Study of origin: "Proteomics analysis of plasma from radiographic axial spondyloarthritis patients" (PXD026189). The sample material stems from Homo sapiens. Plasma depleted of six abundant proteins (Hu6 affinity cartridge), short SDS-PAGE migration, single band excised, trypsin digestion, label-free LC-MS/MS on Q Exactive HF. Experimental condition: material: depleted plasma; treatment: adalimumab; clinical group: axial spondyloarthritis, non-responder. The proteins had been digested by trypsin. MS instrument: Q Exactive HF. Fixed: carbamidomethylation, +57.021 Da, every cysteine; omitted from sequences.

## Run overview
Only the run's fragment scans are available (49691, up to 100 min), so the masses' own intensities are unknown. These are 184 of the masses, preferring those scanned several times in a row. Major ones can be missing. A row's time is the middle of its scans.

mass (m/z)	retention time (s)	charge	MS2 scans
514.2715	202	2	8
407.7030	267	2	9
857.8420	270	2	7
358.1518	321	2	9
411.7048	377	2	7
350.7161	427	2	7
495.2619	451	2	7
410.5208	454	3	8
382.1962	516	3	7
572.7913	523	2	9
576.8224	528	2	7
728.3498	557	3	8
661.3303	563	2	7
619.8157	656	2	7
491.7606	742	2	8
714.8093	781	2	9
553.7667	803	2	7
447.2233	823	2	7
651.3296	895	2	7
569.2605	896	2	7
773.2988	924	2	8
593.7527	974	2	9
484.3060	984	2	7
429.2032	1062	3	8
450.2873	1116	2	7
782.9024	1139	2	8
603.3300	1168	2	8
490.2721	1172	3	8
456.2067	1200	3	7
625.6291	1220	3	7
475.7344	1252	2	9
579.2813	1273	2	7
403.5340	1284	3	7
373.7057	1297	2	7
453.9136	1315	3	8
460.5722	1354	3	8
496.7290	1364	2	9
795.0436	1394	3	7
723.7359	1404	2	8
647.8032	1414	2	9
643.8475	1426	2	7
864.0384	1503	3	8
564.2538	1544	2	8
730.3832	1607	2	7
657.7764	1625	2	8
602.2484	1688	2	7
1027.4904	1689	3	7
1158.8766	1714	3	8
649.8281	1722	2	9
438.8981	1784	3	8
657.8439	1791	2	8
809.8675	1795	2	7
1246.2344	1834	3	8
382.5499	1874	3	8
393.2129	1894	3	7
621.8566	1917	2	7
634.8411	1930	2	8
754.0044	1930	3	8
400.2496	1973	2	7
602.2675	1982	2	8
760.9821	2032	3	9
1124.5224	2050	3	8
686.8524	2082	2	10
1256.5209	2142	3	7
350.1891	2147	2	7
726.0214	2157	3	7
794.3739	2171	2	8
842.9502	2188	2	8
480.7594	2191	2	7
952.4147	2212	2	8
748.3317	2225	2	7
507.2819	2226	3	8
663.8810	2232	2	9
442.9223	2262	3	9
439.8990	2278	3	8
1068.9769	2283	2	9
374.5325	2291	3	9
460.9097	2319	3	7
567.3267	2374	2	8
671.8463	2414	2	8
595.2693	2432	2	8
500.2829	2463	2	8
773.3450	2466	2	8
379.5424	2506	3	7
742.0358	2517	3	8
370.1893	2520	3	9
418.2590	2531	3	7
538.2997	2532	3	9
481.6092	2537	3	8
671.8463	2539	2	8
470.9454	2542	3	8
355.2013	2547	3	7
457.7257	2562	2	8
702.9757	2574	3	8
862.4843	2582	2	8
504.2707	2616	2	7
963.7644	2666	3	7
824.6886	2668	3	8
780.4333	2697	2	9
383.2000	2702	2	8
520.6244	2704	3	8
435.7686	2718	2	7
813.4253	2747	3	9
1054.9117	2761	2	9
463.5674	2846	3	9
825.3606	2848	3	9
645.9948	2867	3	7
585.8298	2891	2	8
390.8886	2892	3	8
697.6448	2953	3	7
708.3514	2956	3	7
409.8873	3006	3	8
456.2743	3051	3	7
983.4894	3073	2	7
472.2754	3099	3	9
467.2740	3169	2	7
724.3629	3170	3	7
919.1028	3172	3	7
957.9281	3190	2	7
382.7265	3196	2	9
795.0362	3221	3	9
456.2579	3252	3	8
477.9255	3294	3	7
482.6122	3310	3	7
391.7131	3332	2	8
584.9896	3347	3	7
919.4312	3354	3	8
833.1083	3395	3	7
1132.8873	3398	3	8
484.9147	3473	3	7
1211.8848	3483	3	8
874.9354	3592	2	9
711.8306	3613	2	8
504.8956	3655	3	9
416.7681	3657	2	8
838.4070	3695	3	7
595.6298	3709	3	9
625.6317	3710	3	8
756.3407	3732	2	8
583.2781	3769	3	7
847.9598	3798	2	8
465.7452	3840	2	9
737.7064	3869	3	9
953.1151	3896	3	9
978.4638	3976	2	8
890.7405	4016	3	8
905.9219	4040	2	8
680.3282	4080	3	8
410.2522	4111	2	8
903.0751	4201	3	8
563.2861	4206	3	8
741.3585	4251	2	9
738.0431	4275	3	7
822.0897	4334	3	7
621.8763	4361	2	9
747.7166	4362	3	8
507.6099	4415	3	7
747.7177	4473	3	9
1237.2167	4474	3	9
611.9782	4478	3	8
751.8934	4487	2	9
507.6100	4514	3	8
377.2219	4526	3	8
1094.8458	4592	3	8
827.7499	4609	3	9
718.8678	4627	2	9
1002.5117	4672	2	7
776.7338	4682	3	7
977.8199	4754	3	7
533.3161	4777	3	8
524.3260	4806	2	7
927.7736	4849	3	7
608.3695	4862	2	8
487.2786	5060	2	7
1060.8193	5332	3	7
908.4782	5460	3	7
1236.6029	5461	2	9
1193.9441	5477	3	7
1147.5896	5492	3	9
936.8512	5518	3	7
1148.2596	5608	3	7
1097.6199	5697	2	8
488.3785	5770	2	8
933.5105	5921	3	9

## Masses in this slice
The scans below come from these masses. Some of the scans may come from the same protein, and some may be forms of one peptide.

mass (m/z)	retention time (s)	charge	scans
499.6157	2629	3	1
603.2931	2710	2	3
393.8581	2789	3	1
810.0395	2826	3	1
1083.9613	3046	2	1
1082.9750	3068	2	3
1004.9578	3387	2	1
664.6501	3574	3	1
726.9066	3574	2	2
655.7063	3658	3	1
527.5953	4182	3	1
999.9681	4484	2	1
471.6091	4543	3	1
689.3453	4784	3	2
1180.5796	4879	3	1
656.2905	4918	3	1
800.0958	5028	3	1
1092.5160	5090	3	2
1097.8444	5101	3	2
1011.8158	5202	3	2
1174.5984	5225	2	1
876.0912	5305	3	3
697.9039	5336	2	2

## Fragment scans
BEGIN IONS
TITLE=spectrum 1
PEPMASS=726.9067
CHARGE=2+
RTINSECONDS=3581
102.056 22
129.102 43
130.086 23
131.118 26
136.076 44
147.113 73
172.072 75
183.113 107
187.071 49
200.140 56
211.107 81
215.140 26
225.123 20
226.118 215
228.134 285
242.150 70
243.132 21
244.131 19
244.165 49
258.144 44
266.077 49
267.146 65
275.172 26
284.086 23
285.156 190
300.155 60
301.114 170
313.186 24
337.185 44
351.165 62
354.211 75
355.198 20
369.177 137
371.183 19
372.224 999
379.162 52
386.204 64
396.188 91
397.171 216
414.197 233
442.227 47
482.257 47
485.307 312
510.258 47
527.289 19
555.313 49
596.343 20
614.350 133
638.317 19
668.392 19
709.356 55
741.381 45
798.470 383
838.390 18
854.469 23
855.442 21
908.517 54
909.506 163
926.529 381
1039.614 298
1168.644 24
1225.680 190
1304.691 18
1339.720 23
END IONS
Call: LNGEIQALELPQK (99%)
Source protein: Apolipoprotein B-100 (APOB, P04114)
Explained peaks:
- 372.224: y3
- 798.470: y7
- 926.529: y8
- 485.307: y4
- 1039.614: y9
- 228.134: b2
- 414.197: b4
- 397.171: b4-NH3
- 226.118: int(PQ)
- 1225.680: y11
- 285.156: b3
- 301.114: int(NGE)
- 909.506: y8-NH3
- 614.350: y5
- 396.188: b4-H2O
- 211.107: b2-NH3
- 354.211: y3-H2O
- 172.072: int(NG)
- 147.113: y1
- 242.150: int(IQ)
- 267.146: b3-H2O
- 386.204: a4
- 300.155: int(GEI)
- 200.140: a2
- 709.356: b7-NH3
- 908.517: y8-H2O
- 187.071: int(GE)
- 510.258: b5-NH3
- 442.227: int(EIQA)
- 258.144: y2-NH3
- 129.102: y1-H2O
- 275.172: y2
- 215.140: int(EI-CO)
- 313.186: int(IQA)
- 130.086: y1-NH3
- 1339.720: y12
- 102.056: E immonium
- 243.132: int(EI)
- 596.343: y5-H2O
- 225.123: int(EI-H2O)
- 355.198: y3-NH3
- 638.317: b6-NH3

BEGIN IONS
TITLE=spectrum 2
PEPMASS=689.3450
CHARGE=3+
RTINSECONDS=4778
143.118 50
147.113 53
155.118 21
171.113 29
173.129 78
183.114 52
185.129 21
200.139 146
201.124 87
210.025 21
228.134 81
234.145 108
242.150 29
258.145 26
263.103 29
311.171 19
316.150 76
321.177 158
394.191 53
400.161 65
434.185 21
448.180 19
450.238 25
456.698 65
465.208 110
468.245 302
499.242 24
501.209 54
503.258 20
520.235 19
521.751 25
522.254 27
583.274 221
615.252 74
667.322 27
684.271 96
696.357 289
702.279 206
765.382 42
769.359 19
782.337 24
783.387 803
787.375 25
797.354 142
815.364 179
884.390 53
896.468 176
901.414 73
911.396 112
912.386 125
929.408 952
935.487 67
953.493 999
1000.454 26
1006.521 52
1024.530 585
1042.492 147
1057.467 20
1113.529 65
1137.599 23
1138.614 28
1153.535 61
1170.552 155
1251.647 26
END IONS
Call: FDHTNSLNIAGLSLDFSSK (99%)
Source protein: Apolipoprotein B-100 (APOB, P04114)
Explained peaks:
- 953.493: y9
- 929.408: b8
- 783.387: y7
- 1024.530: y10
- 468.245: y4
- 696.357: y6
- 583.274: y5
- 702.279: b6
- 815.364: b7
- 896.468: y8
- 321.177: y3
- 1170.552: b11
- 1042.492: b9
- 200.139: int(LN-CO)
- 797.354: b7-H2O
- 912.386: b8-NH3
- 911.396: b8-H2O
- 465.208: b8^2+
- 234.145: y2
- 684.271: b6-H2O
- 201.124: int(SL)
- 228.134: int(LN)
- 173.129: int(SL-CO)
- 316.150: int(SLD)
- 615.252: b5
- 901.414: a8
- 935.487: y9-H2O
- 1113.529: b10
- 456.698: b8-NH3^2+
- 400.161: b3
- 1153.535: b11-NH3
- 501.209: b4
- 147.113: y1
- 1006.521: y10-H2O
- 183.114: int(SL-H2O)
- 143.118: int(GL-CO)
- 765.382: y7-H2O
- 263.103: b2
- 171.113: int(GL)
- 242.150: int(IAG)
- 522.254: b9^2+ M+1
- 1251.647: y12
- 258.145: int(GLS)
- 521.751: b9^2+
- 450.238: y4-H2O
- 787.375: a7
- 185.129: int(IA)

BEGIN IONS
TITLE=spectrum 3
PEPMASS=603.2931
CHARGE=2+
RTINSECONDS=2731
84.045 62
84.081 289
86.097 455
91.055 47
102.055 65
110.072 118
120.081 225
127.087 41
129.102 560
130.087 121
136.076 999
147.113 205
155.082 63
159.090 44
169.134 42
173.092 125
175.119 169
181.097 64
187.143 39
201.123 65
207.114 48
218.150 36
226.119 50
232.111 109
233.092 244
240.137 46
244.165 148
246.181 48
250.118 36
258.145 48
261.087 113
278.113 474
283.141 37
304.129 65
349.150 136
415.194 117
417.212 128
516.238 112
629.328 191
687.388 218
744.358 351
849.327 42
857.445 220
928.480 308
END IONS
Call: YNALDLTNN(-17.03)GK (40%); alternatively YNALDLTN(-17.03)NGK (35%)
These differ only in where the modification sits.
Source protein: Apolipoprotein B-100 (APOB, P04114), if the peptide is right
Explained peaks (best match):
- 136.076: Y immonium
- 129.102: y1-H2O
- 278.113: b2
- 86.097: L/I immonium
- 744.358: y7
- 928.480: y9
- 84.081: K-NH3 immonium
- 857.445: y8
- 147.113: y1
- 629.328: y6
- 349.150: b3
- 130.087: y1-NH3
- 415.194: y4
- 261.087: b2-NH3
- 516.238: y5
- 283.141: y3-H2O
- 250.118: a2

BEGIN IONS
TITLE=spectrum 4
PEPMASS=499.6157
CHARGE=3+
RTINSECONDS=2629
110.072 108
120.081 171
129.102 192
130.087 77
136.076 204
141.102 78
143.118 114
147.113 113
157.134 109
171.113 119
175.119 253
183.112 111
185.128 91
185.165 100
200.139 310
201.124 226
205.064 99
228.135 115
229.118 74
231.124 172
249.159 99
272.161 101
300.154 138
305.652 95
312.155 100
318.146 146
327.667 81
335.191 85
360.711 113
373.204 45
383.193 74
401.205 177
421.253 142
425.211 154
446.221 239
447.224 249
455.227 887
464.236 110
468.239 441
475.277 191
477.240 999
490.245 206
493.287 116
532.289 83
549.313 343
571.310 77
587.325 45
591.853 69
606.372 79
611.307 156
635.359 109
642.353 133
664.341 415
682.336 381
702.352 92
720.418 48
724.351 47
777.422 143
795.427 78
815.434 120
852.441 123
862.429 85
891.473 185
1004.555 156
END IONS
Call: NLKHINIDQFVR (99%)
Source protein: Apolipoprotein B-100 (APOB, P04114)
Explained peaks:
- 664.341: y5
- 549.313: y4
- 200.139: a2
- 175.119: y1
- 475.277: b4-H2O
- 891.473: y7
- 120.081: F immonium
- 1004.555: y8
- 777.422: y6
- 421.253: y3
- 493.287: b4
- 228.135: b2
- 360.711: b6^2+
- 635.359: y10^2+
- 110.072: H immonium
- 532.289: y4-NH3
- 606.372: b5
- 571.310: y9^2+
- 720.418: b6

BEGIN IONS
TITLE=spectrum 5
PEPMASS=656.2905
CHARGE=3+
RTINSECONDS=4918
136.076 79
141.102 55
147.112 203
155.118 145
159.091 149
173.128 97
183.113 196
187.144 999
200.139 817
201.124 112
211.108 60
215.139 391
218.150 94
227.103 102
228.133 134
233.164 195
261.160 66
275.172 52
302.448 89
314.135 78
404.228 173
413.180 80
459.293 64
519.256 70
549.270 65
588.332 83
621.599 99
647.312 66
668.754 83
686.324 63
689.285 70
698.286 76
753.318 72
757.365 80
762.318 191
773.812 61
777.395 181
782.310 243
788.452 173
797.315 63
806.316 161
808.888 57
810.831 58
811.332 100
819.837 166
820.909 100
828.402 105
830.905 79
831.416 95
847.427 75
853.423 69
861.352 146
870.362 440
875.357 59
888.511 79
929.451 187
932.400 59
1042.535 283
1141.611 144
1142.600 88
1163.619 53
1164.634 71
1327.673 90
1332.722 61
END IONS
Call: NLTDFAEQYSIQDWAK, carrying a potassium ion in place of a proton (+37.956 Da) at an undetermined site (90%)
Source protein: Apolipoprotein B-100 (APOB, P04114)
Explained peaks:
- 200.139: a2
- 870.362: y14^2+
- 147.112: y1
- 404.228: y3
- 819.837: y13^2+
- 159.091: W immonium
- 861.352: y14-H2O^2+
- 228.133: b2
- 201.124: y2-NH3
- 811.332: y13-NH3^2+
- 218.150: y2
- 136.076: Y immonium
- 847.427: y7
- 753.318: y12-H2O^2+
- 519.256: y4
- 647.312: y5
- 211.108: b2-NH3
- 810.831: y13-H2O^2+

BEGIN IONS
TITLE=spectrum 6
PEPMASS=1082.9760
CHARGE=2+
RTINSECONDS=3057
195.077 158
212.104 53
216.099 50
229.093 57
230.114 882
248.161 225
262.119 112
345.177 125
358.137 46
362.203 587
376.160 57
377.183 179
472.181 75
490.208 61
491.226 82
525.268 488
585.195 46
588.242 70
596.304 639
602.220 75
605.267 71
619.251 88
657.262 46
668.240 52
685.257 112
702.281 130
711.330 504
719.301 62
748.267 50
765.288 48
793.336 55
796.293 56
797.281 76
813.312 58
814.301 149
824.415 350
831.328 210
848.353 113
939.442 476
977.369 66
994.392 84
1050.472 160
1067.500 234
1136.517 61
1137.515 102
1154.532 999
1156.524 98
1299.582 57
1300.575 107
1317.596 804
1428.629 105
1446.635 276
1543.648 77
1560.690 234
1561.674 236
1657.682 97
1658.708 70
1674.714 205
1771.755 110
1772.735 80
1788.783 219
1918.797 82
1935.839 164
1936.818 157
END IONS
Call: TQFNNNEYSQDLDAYNTK (99%)
Source protein: Apolipoprotein B-100 (APOB, P04114)
Explained peaks:
- 1154.532: y10
- 230.114: b2
- 1317.596: y11
- 596.304: y5
- 362.203: y3
- 711.330: y6
- 525.268: y4
- 939.442: y8
- 824.415: y7
- 1446.635: y12
- 1560.690: y13
- 1067.500: y9
- 248.161: y2
- 831.328: b7-NH3
- 1674.714: y14
- 377.183: b3
- 1935.839: y16
- 1050.472: y9-NH3
- 702.281: b6-NH3
- 345.177: y3-NH3
- 848.353: b7
- 262.119: int(FN)
- 1771.755: y15-NH3
- 1300.575: y11-NH3
- 1428.629: y12-H2O
- 1137.515: y10-NH3
- 994.392: b8-NH3
- 1918.797: y16-NH3
- 491.226: b4
- 1543.648: y13-NH3
- 472.181: int(NNNE)
- 605.267: b5
- 588.242: b5-NH3
- 1136.517: y10-H2O
- 376.160: int(FNN)
- 1299.582: y11-H2O
- 229.093: int(NN)
- 212.104: b2-H2O
- 216.099: int(SQ)
- 358.137: int(NNE)

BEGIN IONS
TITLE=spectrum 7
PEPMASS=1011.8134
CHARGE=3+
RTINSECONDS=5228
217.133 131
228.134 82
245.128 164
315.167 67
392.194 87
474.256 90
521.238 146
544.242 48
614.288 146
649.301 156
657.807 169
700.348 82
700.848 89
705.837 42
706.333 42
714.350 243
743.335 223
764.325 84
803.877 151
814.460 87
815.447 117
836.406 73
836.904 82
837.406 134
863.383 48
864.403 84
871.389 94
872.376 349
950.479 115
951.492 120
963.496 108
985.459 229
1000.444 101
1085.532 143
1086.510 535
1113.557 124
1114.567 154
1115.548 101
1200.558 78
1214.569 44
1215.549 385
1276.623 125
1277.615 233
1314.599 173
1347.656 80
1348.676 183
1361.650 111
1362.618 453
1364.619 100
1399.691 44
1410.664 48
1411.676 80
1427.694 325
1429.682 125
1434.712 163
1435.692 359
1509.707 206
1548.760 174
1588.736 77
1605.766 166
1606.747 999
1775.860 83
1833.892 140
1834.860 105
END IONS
Call: YDKNQDVHSINLPFFETLQ(+0.98)EYFER (98%)
Source protein: Apolipoprotein B-100 (APOB, P04114)
Explained peaks:
- 1606.747: y12
- 1086.510: y8
- 1362.618: y10
- 1215.549: y9
- 1435.692: y23^2+
- 872.376: y6
- 1427.694: b12
- 714.350: b12^2+
- 985.459: y7
- 743.335: y5
- 1509.707: y11
- 1314.599: b11
- 657.807: b11^2+
- 245.128: int(PF)
- 649.301: b5
- 803.877: y12^2+
- 614.288: y4
- 521.238: b4
- 1833.892: y14
- 837.406: b14^2+ M+2
- 217.133: int(PF-CO)
- 1000.444: b8
- 392.194: int(PFF)
- 764.325: b6
- 836.904: b14^2+ M+1
- 228.134: int(IN)
- 1411.676: b12-NH3 M+1
- 1200.558: b10
- 1588.736: y12-H2O
- 836.406: b14^2+
- 315.167: int(SIN)
- 544.242: b9^2+
- 1410.664: b12-NH3
- 863.383: b7
- 1399.691: a12
- 706.333: b12-NH3^2+ M+1
- 705.837: b12-NH3^2+

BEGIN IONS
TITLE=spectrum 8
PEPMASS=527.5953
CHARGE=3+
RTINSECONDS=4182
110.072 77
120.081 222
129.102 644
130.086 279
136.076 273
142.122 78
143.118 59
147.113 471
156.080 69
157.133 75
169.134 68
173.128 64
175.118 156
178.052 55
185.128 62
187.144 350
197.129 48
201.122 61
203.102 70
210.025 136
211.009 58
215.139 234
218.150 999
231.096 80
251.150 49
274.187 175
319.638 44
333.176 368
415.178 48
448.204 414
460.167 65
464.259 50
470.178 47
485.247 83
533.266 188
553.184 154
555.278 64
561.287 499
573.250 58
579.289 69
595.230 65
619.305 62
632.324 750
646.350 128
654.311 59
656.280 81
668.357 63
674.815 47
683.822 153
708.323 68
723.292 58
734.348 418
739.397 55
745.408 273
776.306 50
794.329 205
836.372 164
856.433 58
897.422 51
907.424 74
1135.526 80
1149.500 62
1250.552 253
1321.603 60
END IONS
Call: ITENDIQIALDDAK with a sodium ion in place of a proton (+21.982 Da) (unlocalised) (90%)
Source protein: Apolipoprotein B-100 (APOB, P04114)
Explained peaks:
- 218.150: y2
- 632.324: y6
- 129.102: y1-H2O
- 561.287: y5
- 147.113: y1
- 734.348: y13^2+
- 448.204: y4
- 333.176: y3
- 187.144: a2
- 130.086: y1-NH3
- 745.408: y7
- 215.139: b2
- 836.372: b7
- 683.822: y12^2+
- 231.096: int(TE)
- 157.133: int(IA-CO)
- 203.102: int(TE-CO)
- 708.323: b6
- 595.230: b5
- 185.128: int(IA)
- 619.305: y11^2+
- 201.122: y2-NH3
- 856.433: y8-NH3
- 197.129: b2-H2O
- 415.178: int(ALDD)
- 674.815: y12-H2O^2+

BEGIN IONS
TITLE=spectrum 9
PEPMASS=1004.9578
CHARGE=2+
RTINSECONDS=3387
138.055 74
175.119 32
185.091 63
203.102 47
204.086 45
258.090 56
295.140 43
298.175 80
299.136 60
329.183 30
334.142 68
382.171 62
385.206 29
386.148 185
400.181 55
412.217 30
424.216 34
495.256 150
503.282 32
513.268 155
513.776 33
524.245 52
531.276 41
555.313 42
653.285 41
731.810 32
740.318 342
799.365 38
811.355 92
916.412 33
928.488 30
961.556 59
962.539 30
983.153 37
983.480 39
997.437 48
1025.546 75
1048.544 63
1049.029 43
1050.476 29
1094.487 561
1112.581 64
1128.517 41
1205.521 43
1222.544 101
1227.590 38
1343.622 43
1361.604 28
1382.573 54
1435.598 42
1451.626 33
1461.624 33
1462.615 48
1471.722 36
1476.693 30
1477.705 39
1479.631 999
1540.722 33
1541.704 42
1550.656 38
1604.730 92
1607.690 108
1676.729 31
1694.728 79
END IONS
Call: no confident match

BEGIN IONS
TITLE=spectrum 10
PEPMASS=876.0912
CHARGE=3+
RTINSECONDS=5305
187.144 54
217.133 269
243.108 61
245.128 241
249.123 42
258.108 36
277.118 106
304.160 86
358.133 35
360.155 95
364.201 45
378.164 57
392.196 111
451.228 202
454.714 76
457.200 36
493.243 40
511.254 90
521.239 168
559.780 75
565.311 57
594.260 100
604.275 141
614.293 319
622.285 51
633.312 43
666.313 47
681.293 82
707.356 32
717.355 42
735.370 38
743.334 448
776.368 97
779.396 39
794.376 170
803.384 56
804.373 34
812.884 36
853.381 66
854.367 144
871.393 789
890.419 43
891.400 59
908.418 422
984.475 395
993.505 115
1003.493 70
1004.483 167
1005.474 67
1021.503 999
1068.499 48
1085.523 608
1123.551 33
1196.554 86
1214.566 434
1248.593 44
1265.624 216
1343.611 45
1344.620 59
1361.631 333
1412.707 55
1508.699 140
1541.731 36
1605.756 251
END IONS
Call: NQDVHSINLPFFETLQEYFER (99%)
Source protein: Apolipoprotein B-100 (APOB, P04114)
Explained peaks:
- 1021.503: b9
- 871.393: y6
- 1085.523: y8
- 743.334: y5
- 1214.566: y9
- 908.418: b8
- 984.475: y7
- 1361.631: y10
- 614.293: y4
- 217.133: int(PF-CO)
- 1605.756: y12
- 245.128: int(PF)
- 1265.624: b11
- 451.228: y3
- 794.376: b7
- 521.239: int(PFFE)
- 1004.483: b9-NH3
- 854.367: y6-NH3
- 1508.699: y11
- 993.505: a9
- 392.196: int(PFF)
- 277.118: int(FE)
- 594.260: b5
- 776.368: b7-H2O
- 360.155: int(FET-H2O)
- 511.254: b9^2+
- 304.160: y2
- 1196.554: y9-H2O
- 681.293: b6
- 454.714: b8^2+
- 559.780: b10^2+
- 1003.493: b9-H2O
- 853.381: y6-H2O
- 243.108: b2
- 1344.620: y10-H2O M+1
- 891.400: b8-NH3
- 378.164: int(FET)
- 803.384: y12^2+
- 622.285: int(PFFET)
- 1068.499: y8-NH3
- 1343.611: y10-H2O
- 1248.593: b11-NH3
- 633.312: b11^2+
- 249.123: int(FE-CO)
- 735.370: int(PFFETL)
- 258.108: int(QE)
- 812.884: b14-H2O^2+
- 457.200: b4
- 1541.731: b13
- 358.133: b3

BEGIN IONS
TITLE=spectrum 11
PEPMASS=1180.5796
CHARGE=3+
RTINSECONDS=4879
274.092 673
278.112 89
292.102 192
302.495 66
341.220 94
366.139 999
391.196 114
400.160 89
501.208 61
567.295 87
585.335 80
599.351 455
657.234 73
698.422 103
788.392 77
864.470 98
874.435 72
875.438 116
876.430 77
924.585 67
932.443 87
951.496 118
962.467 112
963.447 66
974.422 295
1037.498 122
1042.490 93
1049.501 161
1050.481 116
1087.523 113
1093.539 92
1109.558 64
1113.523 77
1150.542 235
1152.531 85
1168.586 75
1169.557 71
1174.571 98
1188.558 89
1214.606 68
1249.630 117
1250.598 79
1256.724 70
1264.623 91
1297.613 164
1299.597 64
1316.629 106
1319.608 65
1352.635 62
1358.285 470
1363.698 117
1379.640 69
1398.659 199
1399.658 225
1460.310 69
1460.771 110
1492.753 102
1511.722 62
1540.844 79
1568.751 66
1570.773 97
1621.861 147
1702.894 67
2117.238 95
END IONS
Against scan 2, this peptide measures about 1473.70 Da heavier. Recurring here: that scan's b3, b4, b9 and b10.
Call: FDHTNSLNIAGLSLDFSSKLDNIYSSDKFYK (90%)
Source protein: Apolipoprotein B-100 (APOB, P04114)
Explained peaks:
- 1037.498: y8
- 1249.630: y22^2+
- 962.467: y16-H2O^2+
- 1492.753: y12
- 1174.571: precursor-H2O^3+
- 1570.773: y28^2+
- 1042.490: b9
- 1264.623: y10
- 400.160: b3
- 1152.531: b11-H2O
- 585.335: y4
- 1113.523: b10
- 874.435: y7
- 1379.640: y11
- 1352.635: b13-H2O
- 501.208: b4

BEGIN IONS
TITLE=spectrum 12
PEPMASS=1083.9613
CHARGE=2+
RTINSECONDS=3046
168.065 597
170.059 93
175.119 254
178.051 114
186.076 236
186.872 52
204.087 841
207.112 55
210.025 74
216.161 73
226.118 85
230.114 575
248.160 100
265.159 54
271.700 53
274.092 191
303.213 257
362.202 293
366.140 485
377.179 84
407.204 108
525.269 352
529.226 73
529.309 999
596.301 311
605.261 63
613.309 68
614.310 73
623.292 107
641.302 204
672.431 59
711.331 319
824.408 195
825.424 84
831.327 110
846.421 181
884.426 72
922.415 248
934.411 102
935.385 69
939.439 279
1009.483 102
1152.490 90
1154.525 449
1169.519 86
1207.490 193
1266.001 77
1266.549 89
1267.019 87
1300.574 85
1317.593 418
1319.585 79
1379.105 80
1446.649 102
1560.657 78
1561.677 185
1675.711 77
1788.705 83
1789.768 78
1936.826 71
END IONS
Call: TQFNNN(+0.98)EYSQDLDAYNTK picked at isotope +1 (90%)
Source protein: Apolipoprotein B-100 (APOB, P04114)
Explained peaks:
- 230.114: b2
- 1154.525: y10
- 1317.593: y11
- 525.269: y4
- 711.331: y6
- 596.301: y5
- 362.202: y3
- 939.439: y8
- 922.415: y8-NH3
- 824.408: y7
- 1561.677: y13
- 831.327: b7-H2O
- 1446.649: y12
- 248.160: y2
- 1300.574: y11-NH3
- 377.179: b3
- 1789.768: y15
- 1675.711: y14
- 1936.826: y16
- 605.261: b5

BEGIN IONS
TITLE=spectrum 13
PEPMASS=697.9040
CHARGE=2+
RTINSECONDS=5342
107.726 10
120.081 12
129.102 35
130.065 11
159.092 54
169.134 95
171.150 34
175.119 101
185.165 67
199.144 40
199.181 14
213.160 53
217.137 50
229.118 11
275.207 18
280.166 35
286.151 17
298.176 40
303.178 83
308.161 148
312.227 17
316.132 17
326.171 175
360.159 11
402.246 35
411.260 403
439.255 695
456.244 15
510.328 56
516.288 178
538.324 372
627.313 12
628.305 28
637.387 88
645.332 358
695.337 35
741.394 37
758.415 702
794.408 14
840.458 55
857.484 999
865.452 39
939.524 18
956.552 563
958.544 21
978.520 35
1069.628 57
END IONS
Call: (-17.03)-QTIIVVLENVQR (99%)
Source protein: Apolipoprotein B-100 (APOB, P04114)
Explained peaks:
- 857.484: y7
- 758.415: y6
- 439.255: b4
- 956.552: y8
- 411.260: a4
- 538.324: b5
- 645.332: y5
- 516.288: y4
- 326.171: b3
- 308.161: b3-H2O
- 175.119: y1
- 637.387: b6
- 303.178: y2
- 185.165: int(IV-CO)
- 1069.628: y9
- 510.328: a5
- 840.458: y7-NH3
- 213.160: int(IV)
- 199.144: int(VV)
- 298.176: a3
- 741.394: y6-NH3
- 402.246: y3
- 171.150: int(VV-CO)
- 628.305: y5-NH3
- 939.524: y8-NH3
- 312.227: int(IVV)
- 286.151: y2-NH3
- 456.244: int(VLEN)

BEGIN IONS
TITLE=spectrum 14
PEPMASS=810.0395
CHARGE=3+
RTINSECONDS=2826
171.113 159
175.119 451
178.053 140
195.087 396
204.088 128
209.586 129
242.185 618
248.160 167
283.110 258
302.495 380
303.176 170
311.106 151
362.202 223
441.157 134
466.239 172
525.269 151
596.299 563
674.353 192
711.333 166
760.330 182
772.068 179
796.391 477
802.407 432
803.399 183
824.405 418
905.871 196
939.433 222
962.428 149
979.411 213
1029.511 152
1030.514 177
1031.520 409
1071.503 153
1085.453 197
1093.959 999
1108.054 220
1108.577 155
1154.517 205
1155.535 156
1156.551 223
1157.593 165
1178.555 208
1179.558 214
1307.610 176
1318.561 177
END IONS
Compared with scan 6, the neutral mass is about 263.16 Da heavier. Shared peaks include that scan's y2, y3, y4, y5, y6, y7, y8 and y10.
Call: LKTQFNNNEYSQDLDAYNTK + a sodium ion in place of a proton (+21.982 Da) (site open) (90%)
Source protein: Apolipoprotein B-100 (APOB, P04114)
Explained peaks:
- 1093.959: y18^2+
- 242.185: b2
- 596.299: y5
- 824.405: y7
- 362.202: y3
- 939.433: y8
- 979.411: y16^2+
- 1154.517: y10
- 1085.453: y18-NH3^2+
- 905.871: y15^2+
- 248.160: y2
- 711.333: y6
- 525.269: y4

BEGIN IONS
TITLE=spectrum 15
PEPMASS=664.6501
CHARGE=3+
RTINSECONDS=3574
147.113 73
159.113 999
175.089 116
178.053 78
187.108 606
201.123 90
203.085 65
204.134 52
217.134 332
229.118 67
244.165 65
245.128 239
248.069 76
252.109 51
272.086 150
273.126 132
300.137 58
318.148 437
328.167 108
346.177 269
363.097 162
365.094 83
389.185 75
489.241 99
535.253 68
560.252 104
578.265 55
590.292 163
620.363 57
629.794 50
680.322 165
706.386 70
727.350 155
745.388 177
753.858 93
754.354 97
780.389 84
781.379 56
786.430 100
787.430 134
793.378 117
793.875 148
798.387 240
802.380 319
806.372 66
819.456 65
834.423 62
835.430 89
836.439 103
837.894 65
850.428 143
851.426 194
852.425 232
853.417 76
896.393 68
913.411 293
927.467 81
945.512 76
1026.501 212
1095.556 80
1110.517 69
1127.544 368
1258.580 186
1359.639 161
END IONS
Call: SVMAPFTMTIDAHTNGNGK (99%)
Source protein: Apolipoprotein B-100 (APOB, P04114)
Explained peaks:
- 159.113: a2
- 187.108: b2
- 318.148: b3
- 1127.544: y11
- 802.380: y15^2+
- 913.411: y9
- 346.177: int(PFT)
- 798.387: y8
- 245.128: y5^2+
- 1026.501: y10
- 1258.580: y12
- 680.322: y13^2+
- 590.292: y6
- 1359.639: y13
- 727.350: y7
- 793.875: y15-NH3^2+
- 793.378: y15-H2O^2+
- 175.089: int(MA-CO)
- 328.167: int(PFT-H2O)
- 489.241: y5
- 754.354: y14^2+ M+1
- 753.858: y14^2+
- 201.123: int(ID-CO)
- 389.185: b4
- 147.113: y1
- 1110.517: y11-NH3
- 896.393: y9-NH3
- 229.118: int(ID)
- 837.894: b16^2+
- 203.085: int(MA)
- 300.137: b3-H2O
- 578.265: int(PFTMT)
- 204.134: y2
- 629.794: y12^2+

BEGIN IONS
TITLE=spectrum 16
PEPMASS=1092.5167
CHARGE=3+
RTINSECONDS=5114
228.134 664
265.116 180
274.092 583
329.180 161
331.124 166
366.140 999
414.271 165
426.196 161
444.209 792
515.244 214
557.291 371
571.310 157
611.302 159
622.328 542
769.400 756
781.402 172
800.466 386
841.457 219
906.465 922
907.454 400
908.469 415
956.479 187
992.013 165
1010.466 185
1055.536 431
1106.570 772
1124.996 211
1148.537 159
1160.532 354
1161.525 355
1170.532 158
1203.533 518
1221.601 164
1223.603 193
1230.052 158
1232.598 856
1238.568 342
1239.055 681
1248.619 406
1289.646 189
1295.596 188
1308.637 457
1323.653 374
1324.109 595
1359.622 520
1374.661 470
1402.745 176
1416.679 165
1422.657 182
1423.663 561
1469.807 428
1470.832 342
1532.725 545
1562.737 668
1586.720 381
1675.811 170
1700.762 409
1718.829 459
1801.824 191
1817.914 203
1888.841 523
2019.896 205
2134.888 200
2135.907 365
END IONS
Call: LNTDIAGLASAIDMSTNYN(+0.98)SDSLHFSNVFR picked at isotope +1 (90%)
Source protein: Apolipoprotein B-100 (APOB, P04114)
Explained peaks:
- 906.465: y7
- 444.209: b4
- 1106.570: y9
- 769.400: y6
- 1239.055: y22^2+
- 228.134: b2
- 1324.109: y24^2+
- 1423.663: y12
- 622.328: y5
- 1888.841: y16
- 1359.622: y25^2+
- 1203.533: y21^2+
- 1308.637: y11
- 1700.762: y14
- 1586.720: y13
- 557.291: b5
- 2135.907: y18 M+1
- 2019.896: y17
- 2134.888: y18
- 1801.824: y15
- 1295.596: y23^2+
- 781.402: b8-NH3
- 331.124: int(NTD)
- 1221.601: y10
- 426.196: b4-H2O
- 329.180: b3
- 611.302: y10^2+
- 1230.052: y22-H2O^2+

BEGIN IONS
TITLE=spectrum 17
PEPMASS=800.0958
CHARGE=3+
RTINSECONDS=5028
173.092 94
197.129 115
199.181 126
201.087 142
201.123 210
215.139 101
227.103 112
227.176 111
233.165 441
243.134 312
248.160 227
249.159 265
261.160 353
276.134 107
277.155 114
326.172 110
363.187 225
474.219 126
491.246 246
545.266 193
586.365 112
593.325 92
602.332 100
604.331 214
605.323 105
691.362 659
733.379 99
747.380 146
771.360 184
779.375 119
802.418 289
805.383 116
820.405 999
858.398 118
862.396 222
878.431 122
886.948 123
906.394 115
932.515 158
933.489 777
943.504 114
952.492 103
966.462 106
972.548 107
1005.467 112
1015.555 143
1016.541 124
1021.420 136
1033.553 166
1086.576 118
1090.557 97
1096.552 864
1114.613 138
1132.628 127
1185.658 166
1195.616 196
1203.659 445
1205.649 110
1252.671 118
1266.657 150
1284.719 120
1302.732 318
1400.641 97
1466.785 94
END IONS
Call: LFLEETKATVAVYLESLQDTK (99%)
Source protein: Apolipoprotein B-100 (APOB, P04114)
Explained peaks:
- 820.405: y7
- 1096.552: y9
- 933.489: y8
- 691.362: y6
- 1203.659: b11
- 233.165: a2
- 261.160: b2
- 1302.732: b12
- 243.134: int(LE)
- 249.159: int(YL-CO)
- 491.246: y4
- 248.160: y2
- 363.187: y3
- 604.331: y5
- 201.123: int(TV)
- 1195.616: y10
- 1033.553: b9
- 1185.658: b11-H2O
- 932.515: b8
- 1266.657: y11
- 1015.555: b9-H2O
- 1114.613: b10-H2O
- 1132.628: b10
- 474.219: y4-NH3
- 1284.719: b12-H2O
- 277.155: int(YL)
- 215.139: int(LE-CO)
- 602.332: b11^2+
- 733.379: b6
- 173.092: y3-H2O^2+
- 1466.785: y13
- 593.325: b11-H2O^2+

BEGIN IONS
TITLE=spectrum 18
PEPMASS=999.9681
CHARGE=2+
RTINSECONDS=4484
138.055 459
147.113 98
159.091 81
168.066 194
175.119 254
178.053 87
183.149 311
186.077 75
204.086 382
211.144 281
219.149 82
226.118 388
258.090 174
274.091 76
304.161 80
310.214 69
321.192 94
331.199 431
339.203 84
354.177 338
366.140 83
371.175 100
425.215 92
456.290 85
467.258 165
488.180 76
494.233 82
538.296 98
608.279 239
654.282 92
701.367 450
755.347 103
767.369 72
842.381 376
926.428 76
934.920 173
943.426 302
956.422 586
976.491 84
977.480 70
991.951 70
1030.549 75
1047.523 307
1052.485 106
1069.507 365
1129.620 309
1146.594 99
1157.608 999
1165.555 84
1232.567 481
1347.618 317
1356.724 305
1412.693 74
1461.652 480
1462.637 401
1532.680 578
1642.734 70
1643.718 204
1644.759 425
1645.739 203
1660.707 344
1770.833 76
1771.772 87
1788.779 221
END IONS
Call: LPQQANDYLNSFNW(+3.99)ER (90%)
Source protein: Apolipoprotein B-100 (APOB, P04114)
Explained peaks:
- 956.422: y7
- 1532.680: y12
- 1232.567: y9
- 1461.652: y11
- 226.118: int(PQ)
- 842.381: y6
- 1069.507: y8
- 354.177: int(PQQ)
- 183.149: a2
- 943.426: y15^2+
- 211.144: b2
- 175.119: y1
- 608.279: y4
- 1788.779: y14
- 1643.718: y13-NH3
- 934.920: y15-NH3^2+
- 467.258: b4
- 1052.485: y8-NH3
- 755.347: y5
- 538.296: b5
- 321.192: b3-H2O
- 654.282: int(PQQAND)
- 425.215: int(PQQA)
- 1771.772: y14-NH3
- 339.203: b3
- 494.233: y3
- 159.091: W immonium
- 304.161: y2
- 767.369: b7
- 1642.734: y13-H2O

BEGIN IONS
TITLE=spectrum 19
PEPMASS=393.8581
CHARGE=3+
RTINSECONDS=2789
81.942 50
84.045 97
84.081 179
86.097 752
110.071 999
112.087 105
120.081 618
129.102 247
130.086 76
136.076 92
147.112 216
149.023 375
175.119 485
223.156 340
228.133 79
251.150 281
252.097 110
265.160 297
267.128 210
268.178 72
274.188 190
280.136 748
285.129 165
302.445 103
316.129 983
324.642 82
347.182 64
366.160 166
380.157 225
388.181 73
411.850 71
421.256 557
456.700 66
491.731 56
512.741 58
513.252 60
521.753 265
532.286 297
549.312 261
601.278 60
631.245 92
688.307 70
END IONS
Compared with scan 4, this peptide measures about 317.27 Da lighter. Shared peaks include that scan's y1, y3 and y4.
Call: HINIDQFVR, carrying a calcium ion in place of two protons (+37.947 Da) at an undetermined site (90%)
Source protein: Apolipoprotein B-100 (APOB, P04114)
Explained peaks:
- 110.071: H immonium
- 316.129: b5^2+
- 86.097: L/I immonium
- 120.081: F immonium
- 421.256: y3
- 175.119: y1
- 223.156: a2
- 532.286: y4-NH3
- 251.150: b2
- 521.753: y8^2+
- 549.312: y4
- 380.157: b6^2+
- 274.188: y2
- 112.087: R-NH3 immonium
- 84.045: Q-NH3 immonium
- 631.245: b5
- 228.133: int(IN)
- 388.181: precursor-NH3^3+
- 456.700: y7-NH3^2+
- 347.182: b3-H2O

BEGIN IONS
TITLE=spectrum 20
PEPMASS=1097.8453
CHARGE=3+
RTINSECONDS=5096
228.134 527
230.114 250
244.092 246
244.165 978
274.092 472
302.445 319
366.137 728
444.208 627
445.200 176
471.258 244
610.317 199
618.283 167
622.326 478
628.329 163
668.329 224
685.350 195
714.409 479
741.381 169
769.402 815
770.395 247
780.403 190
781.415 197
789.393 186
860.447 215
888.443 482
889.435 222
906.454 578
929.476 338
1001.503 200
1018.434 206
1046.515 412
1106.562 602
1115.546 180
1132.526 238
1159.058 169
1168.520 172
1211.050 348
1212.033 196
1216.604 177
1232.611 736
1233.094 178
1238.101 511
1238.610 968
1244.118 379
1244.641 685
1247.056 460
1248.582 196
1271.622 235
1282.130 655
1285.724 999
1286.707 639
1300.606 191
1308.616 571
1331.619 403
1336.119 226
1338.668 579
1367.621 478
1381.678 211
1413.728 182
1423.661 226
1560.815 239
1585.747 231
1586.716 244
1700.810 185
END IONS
Call: LNTDIAGLASAIDM(+15.99)STNYN(+0.98)SDSLHFSNVFR picked at isotope +1 (85%)
Source protein: Apolipoprotein B-100 (APOB, P04114)
Explained peaks:
- 1238.610: b13-NH3
- 769.402: y6
- 444.208: b4
- 1106.562: y9
- 906.454: y7
- 1308.616: y11
- 228.134: b2
- 888.443: y7-H2O
- 1367.621: y25^2+
- 622.326: y5
- 1247.056: y22^2+
- 230.114: int(ASA)
- 1586.716: y13
- 1423.661: y12
- 668.329: b7-NH3
- 889.435: y7-NH3
- 1018.434: y17^2+
- 610.317: b6-H2O
- 781.415: b8-NH3
- 685.350: b7
- 628.329: b6

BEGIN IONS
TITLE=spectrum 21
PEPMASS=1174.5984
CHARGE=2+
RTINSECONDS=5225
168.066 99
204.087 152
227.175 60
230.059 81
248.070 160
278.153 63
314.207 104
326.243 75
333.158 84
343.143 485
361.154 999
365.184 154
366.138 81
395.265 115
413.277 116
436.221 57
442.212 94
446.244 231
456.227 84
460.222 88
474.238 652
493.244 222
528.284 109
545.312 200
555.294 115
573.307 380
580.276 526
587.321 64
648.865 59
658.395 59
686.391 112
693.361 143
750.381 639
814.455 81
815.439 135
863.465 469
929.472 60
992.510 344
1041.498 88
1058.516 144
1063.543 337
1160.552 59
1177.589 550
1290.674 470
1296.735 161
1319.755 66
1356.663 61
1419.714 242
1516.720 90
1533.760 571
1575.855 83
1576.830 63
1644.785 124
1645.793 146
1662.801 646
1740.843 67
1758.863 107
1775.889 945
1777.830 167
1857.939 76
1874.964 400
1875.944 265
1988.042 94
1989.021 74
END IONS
Call: CSLLVLENELNAELGLSGASMK (99%)
Source protein: Apolipoprotein B-100 (APOB, P04114)
Explained peaks:
- 361.154: b3
- 1775.889: y17
- 474.238: b4
- 1662.801: y16
- 750.381: y8
- 1533.760: y15
- 1177.589: y12
- 580.276: y6
- 343.143: b3-H2O
- 1290.674: y13
- 863.465: y9
- 1874.964: y18
- 573.307: b5
- 992.510: y10
- 1063.543: y11
- 1419.714: y14
- 446.244: a4
- 493.244: y5
- 545.312: a5
- 248.070: b2
- 365.184: y3
- 1645.793: y16-H2O M+1
- 1058.516: b9
- 693.361: y7
- 815.439: b7
- 1644.785: y16-H2O
- 413.277: int(SLLV)
- 555.294: b5-H2O
- 686.391: b6
- 1758.863: y17-NH3
- 314.207: int(SLL)
- 1988.042: y19
- 1516.720: y15-NH3
- 1041.498: b9-NH3
- 333.158: a3
- 456.227: b4-H2O
- 230.059: b2-H2O
- 1857.939: y18-NH3
- 326.243: int(LLV)
- 278.153: y2
- 929.472: b8
- 227.175: int(LL)
- 658.395: a6
- 1160.552: y12-NH3
- 436.221: y4

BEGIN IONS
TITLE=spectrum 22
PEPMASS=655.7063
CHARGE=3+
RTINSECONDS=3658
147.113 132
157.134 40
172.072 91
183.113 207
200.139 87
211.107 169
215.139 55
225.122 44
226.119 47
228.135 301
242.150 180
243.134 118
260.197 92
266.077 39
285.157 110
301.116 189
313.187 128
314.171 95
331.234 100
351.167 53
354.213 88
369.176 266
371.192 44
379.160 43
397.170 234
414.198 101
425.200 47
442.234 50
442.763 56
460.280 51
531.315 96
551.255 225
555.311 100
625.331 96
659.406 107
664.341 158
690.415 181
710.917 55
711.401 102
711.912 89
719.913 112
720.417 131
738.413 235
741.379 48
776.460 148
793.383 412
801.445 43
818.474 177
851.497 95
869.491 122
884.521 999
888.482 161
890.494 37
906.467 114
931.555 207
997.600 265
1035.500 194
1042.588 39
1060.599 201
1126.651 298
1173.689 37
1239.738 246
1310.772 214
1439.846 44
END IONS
Compared with scan 1, the neutral mass is about 512.30 Da heavier. Recurring here: scan 1's b2, b3, b4 and y1. Shifted by that mass: that scan's y3 to 884.521 (y8 here), y4 to 997.600 (y9 here), y5 to 1126.651 (y10 here), y7 to 1310.772 (y12 here).
Call: LNGEIQALELPQKAEALK (99%)
Source protein: Apolipoprotein B-100 (APOB, P04114)
Explained peaks:
- 884.521: y8
- 228.135: b2
- 1126.651: y10
- 997.600: y9
- 1239.738: y11
- 397.170: b4-NH3
- 1310.772: y12
- 301.116: int(NGE)
- 242.150: int(IQ)
- 211.107: b2-NH3
- 776.460: y14^2+
- 147.113: y1
- 720.417: y13^2+ M+1
- 313.187: int(IQA)
- 869.491: y16^2+
- 243.134: int(EI)
- 719.913: y13^2+
- 285.157: b3
- 659.406: y6
- 711.401: y13-NH3^2+
- 414.198: b4
- 331.234: y3
- 555.311: y10-NH3^2+
- 531.315: y5
- 625.331: int(PQKAEA)
- 314.171: int(ALE)
- 260.197: y2
- 172.072: int(NG)
- 354.213: int(PQK)
- 200.139: a2
- 442.763: y8^2+
- 215.139: int(EI-CO)
- 710.917: y13-H2O^2+
- 460.280: y4
- 226.119: int(PQ)
- 371.192: int(EIQ)
- 225.122: int(EI-H2O)

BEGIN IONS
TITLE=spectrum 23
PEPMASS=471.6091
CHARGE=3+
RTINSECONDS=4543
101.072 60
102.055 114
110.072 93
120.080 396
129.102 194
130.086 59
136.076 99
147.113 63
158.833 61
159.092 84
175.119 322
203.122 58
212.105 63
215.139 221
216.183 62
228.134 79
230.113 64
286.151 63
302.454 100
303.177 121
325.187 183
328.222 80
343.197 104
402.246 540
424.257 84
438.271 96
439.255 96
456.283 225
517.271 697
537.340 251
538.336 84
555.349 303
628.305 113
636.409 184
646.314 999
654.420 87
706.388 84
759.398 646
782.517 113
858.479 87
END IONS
Relative to scan 13, the neutral mass is about 18.01 Da heavier. The peaks in common include scan 13's y1, y2 and y3.
Call: QTIIVVLEN(+0.98)VQR (99%)
Source protein: Apolipoprotein B-100 (APOB, P04114)
Explained peaks:
- 646.314: y5
- 517.271: y4
- 759.398: y6
- 402.246: y3
- 175.119: y1
- 555.349: b5
- 537.340: b5-H2O
- 456.283: b4
- 215.139: int(TI)
- 636.409: b6-H2O
- 325.187: b3-H2O
- 303.177: y2
- 102.055: E immonium
- 628.305: y5-H2O
- 343.197: b3
- 439.255: b4-NH3
- 438.271: b4-H2O
- 654.420: b6
- 328.222: int(TII)
- 228.134: int(VQ)
- 230.113: b2
- 286.151: y2-NH3
- 212.105: b2-H2O
- 101.072: a1

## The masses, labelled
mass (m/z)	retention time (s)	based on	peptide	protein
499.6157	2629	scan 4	NLKHINIDQFVR	APOB
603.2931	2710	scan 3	YNALDLTNN(-17.03)GK (only a guess)	APOB, if the peptide is right
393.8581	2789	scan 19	HINIDQFVR, carrying a calcium ion in place of two protons (+37.947 Da) at an undetermined site	APOB
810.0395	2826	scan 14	LKTQFNNNEYSQDLDAYNTK with a sodium ion in place of a proton (+21.982 Da); the site is not settled	APOB
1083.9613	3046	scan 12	TQFNNN(+0.98)EYSQDLDAYNTK picked at isotope +1	APOB
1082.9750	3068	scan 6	TQFNNNEYSQDLDAYNTK	APOB
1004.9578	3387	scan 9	unassigned	-
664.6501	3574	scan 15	SVMAPFTMTIDAHTNGNGK	APOB
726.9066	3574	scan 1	LNGEIQALELPQK	APOB
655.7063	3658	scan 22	LNGEIQALELPQKAEALK	APOB
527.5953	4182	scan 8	ITENDIQIALDDAK with a sodium ion in place of a proton (+21.982 Da); the site is not settled	APOB
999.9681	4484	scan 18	LPQQANDYLNSFNW(+3.99)ER	APOB
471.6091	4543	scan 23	QTIIVVLEN(+0.98)VQR	APOB
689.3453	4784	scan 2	FDHTNSLNIAGLSLDFSSK	APOB
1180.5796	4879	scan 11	FDHTNSLNIAGLSLDFSSKLDNIYSSDKFYK	APOB
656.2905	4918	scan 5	NLTDFAEQYSIQDWAK, carrying a potassium ion in place of a proton (+37.956 Da) at an undetermined site	APOB
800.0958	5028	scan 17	LFLEETKATVAVYLESLQDTK	APOB
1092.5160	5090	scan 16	LNTDIAGLASAIDMSTNYN(+0.98)SDSLHFSNVFR picked at isotope +1	APOB
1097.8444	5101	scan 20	LNTDIAGLASAIDM(+15.99)STNYN(+0.98)SDSLHFSNVFR picked at isotope +1	APOB
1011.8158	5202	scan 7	YDKNQDVHSINLPFFETLQ(+0.98)EYFER	APOB
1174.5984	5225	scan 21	CSLLVLENELNAELGLSGASMK	APOB
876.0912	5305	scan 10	NQDVHSINLPFFETLQEYFER	APOB
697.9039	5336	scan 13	(-17.03)-QTIIVVLENVQR	APOB

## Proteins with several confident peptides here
- Scans 1, 2, 4, 5, 6, 7, 8, 10, 11, 12, 13, 14, 15, 16, 17, 18, 19, 20, 21, 22 and 23: 18 peptides of Apolipoprotein B-100 (APOB, P04114). These scans cover residues 1662-1683, 1751-1781, 1868-1916, 1983-2002, 2060-2083, 2086-2109, 2118-2133, 2151-2164, 2450-2488 and 2560-2575 of its 4563 residues. Scan 3 may belong here too.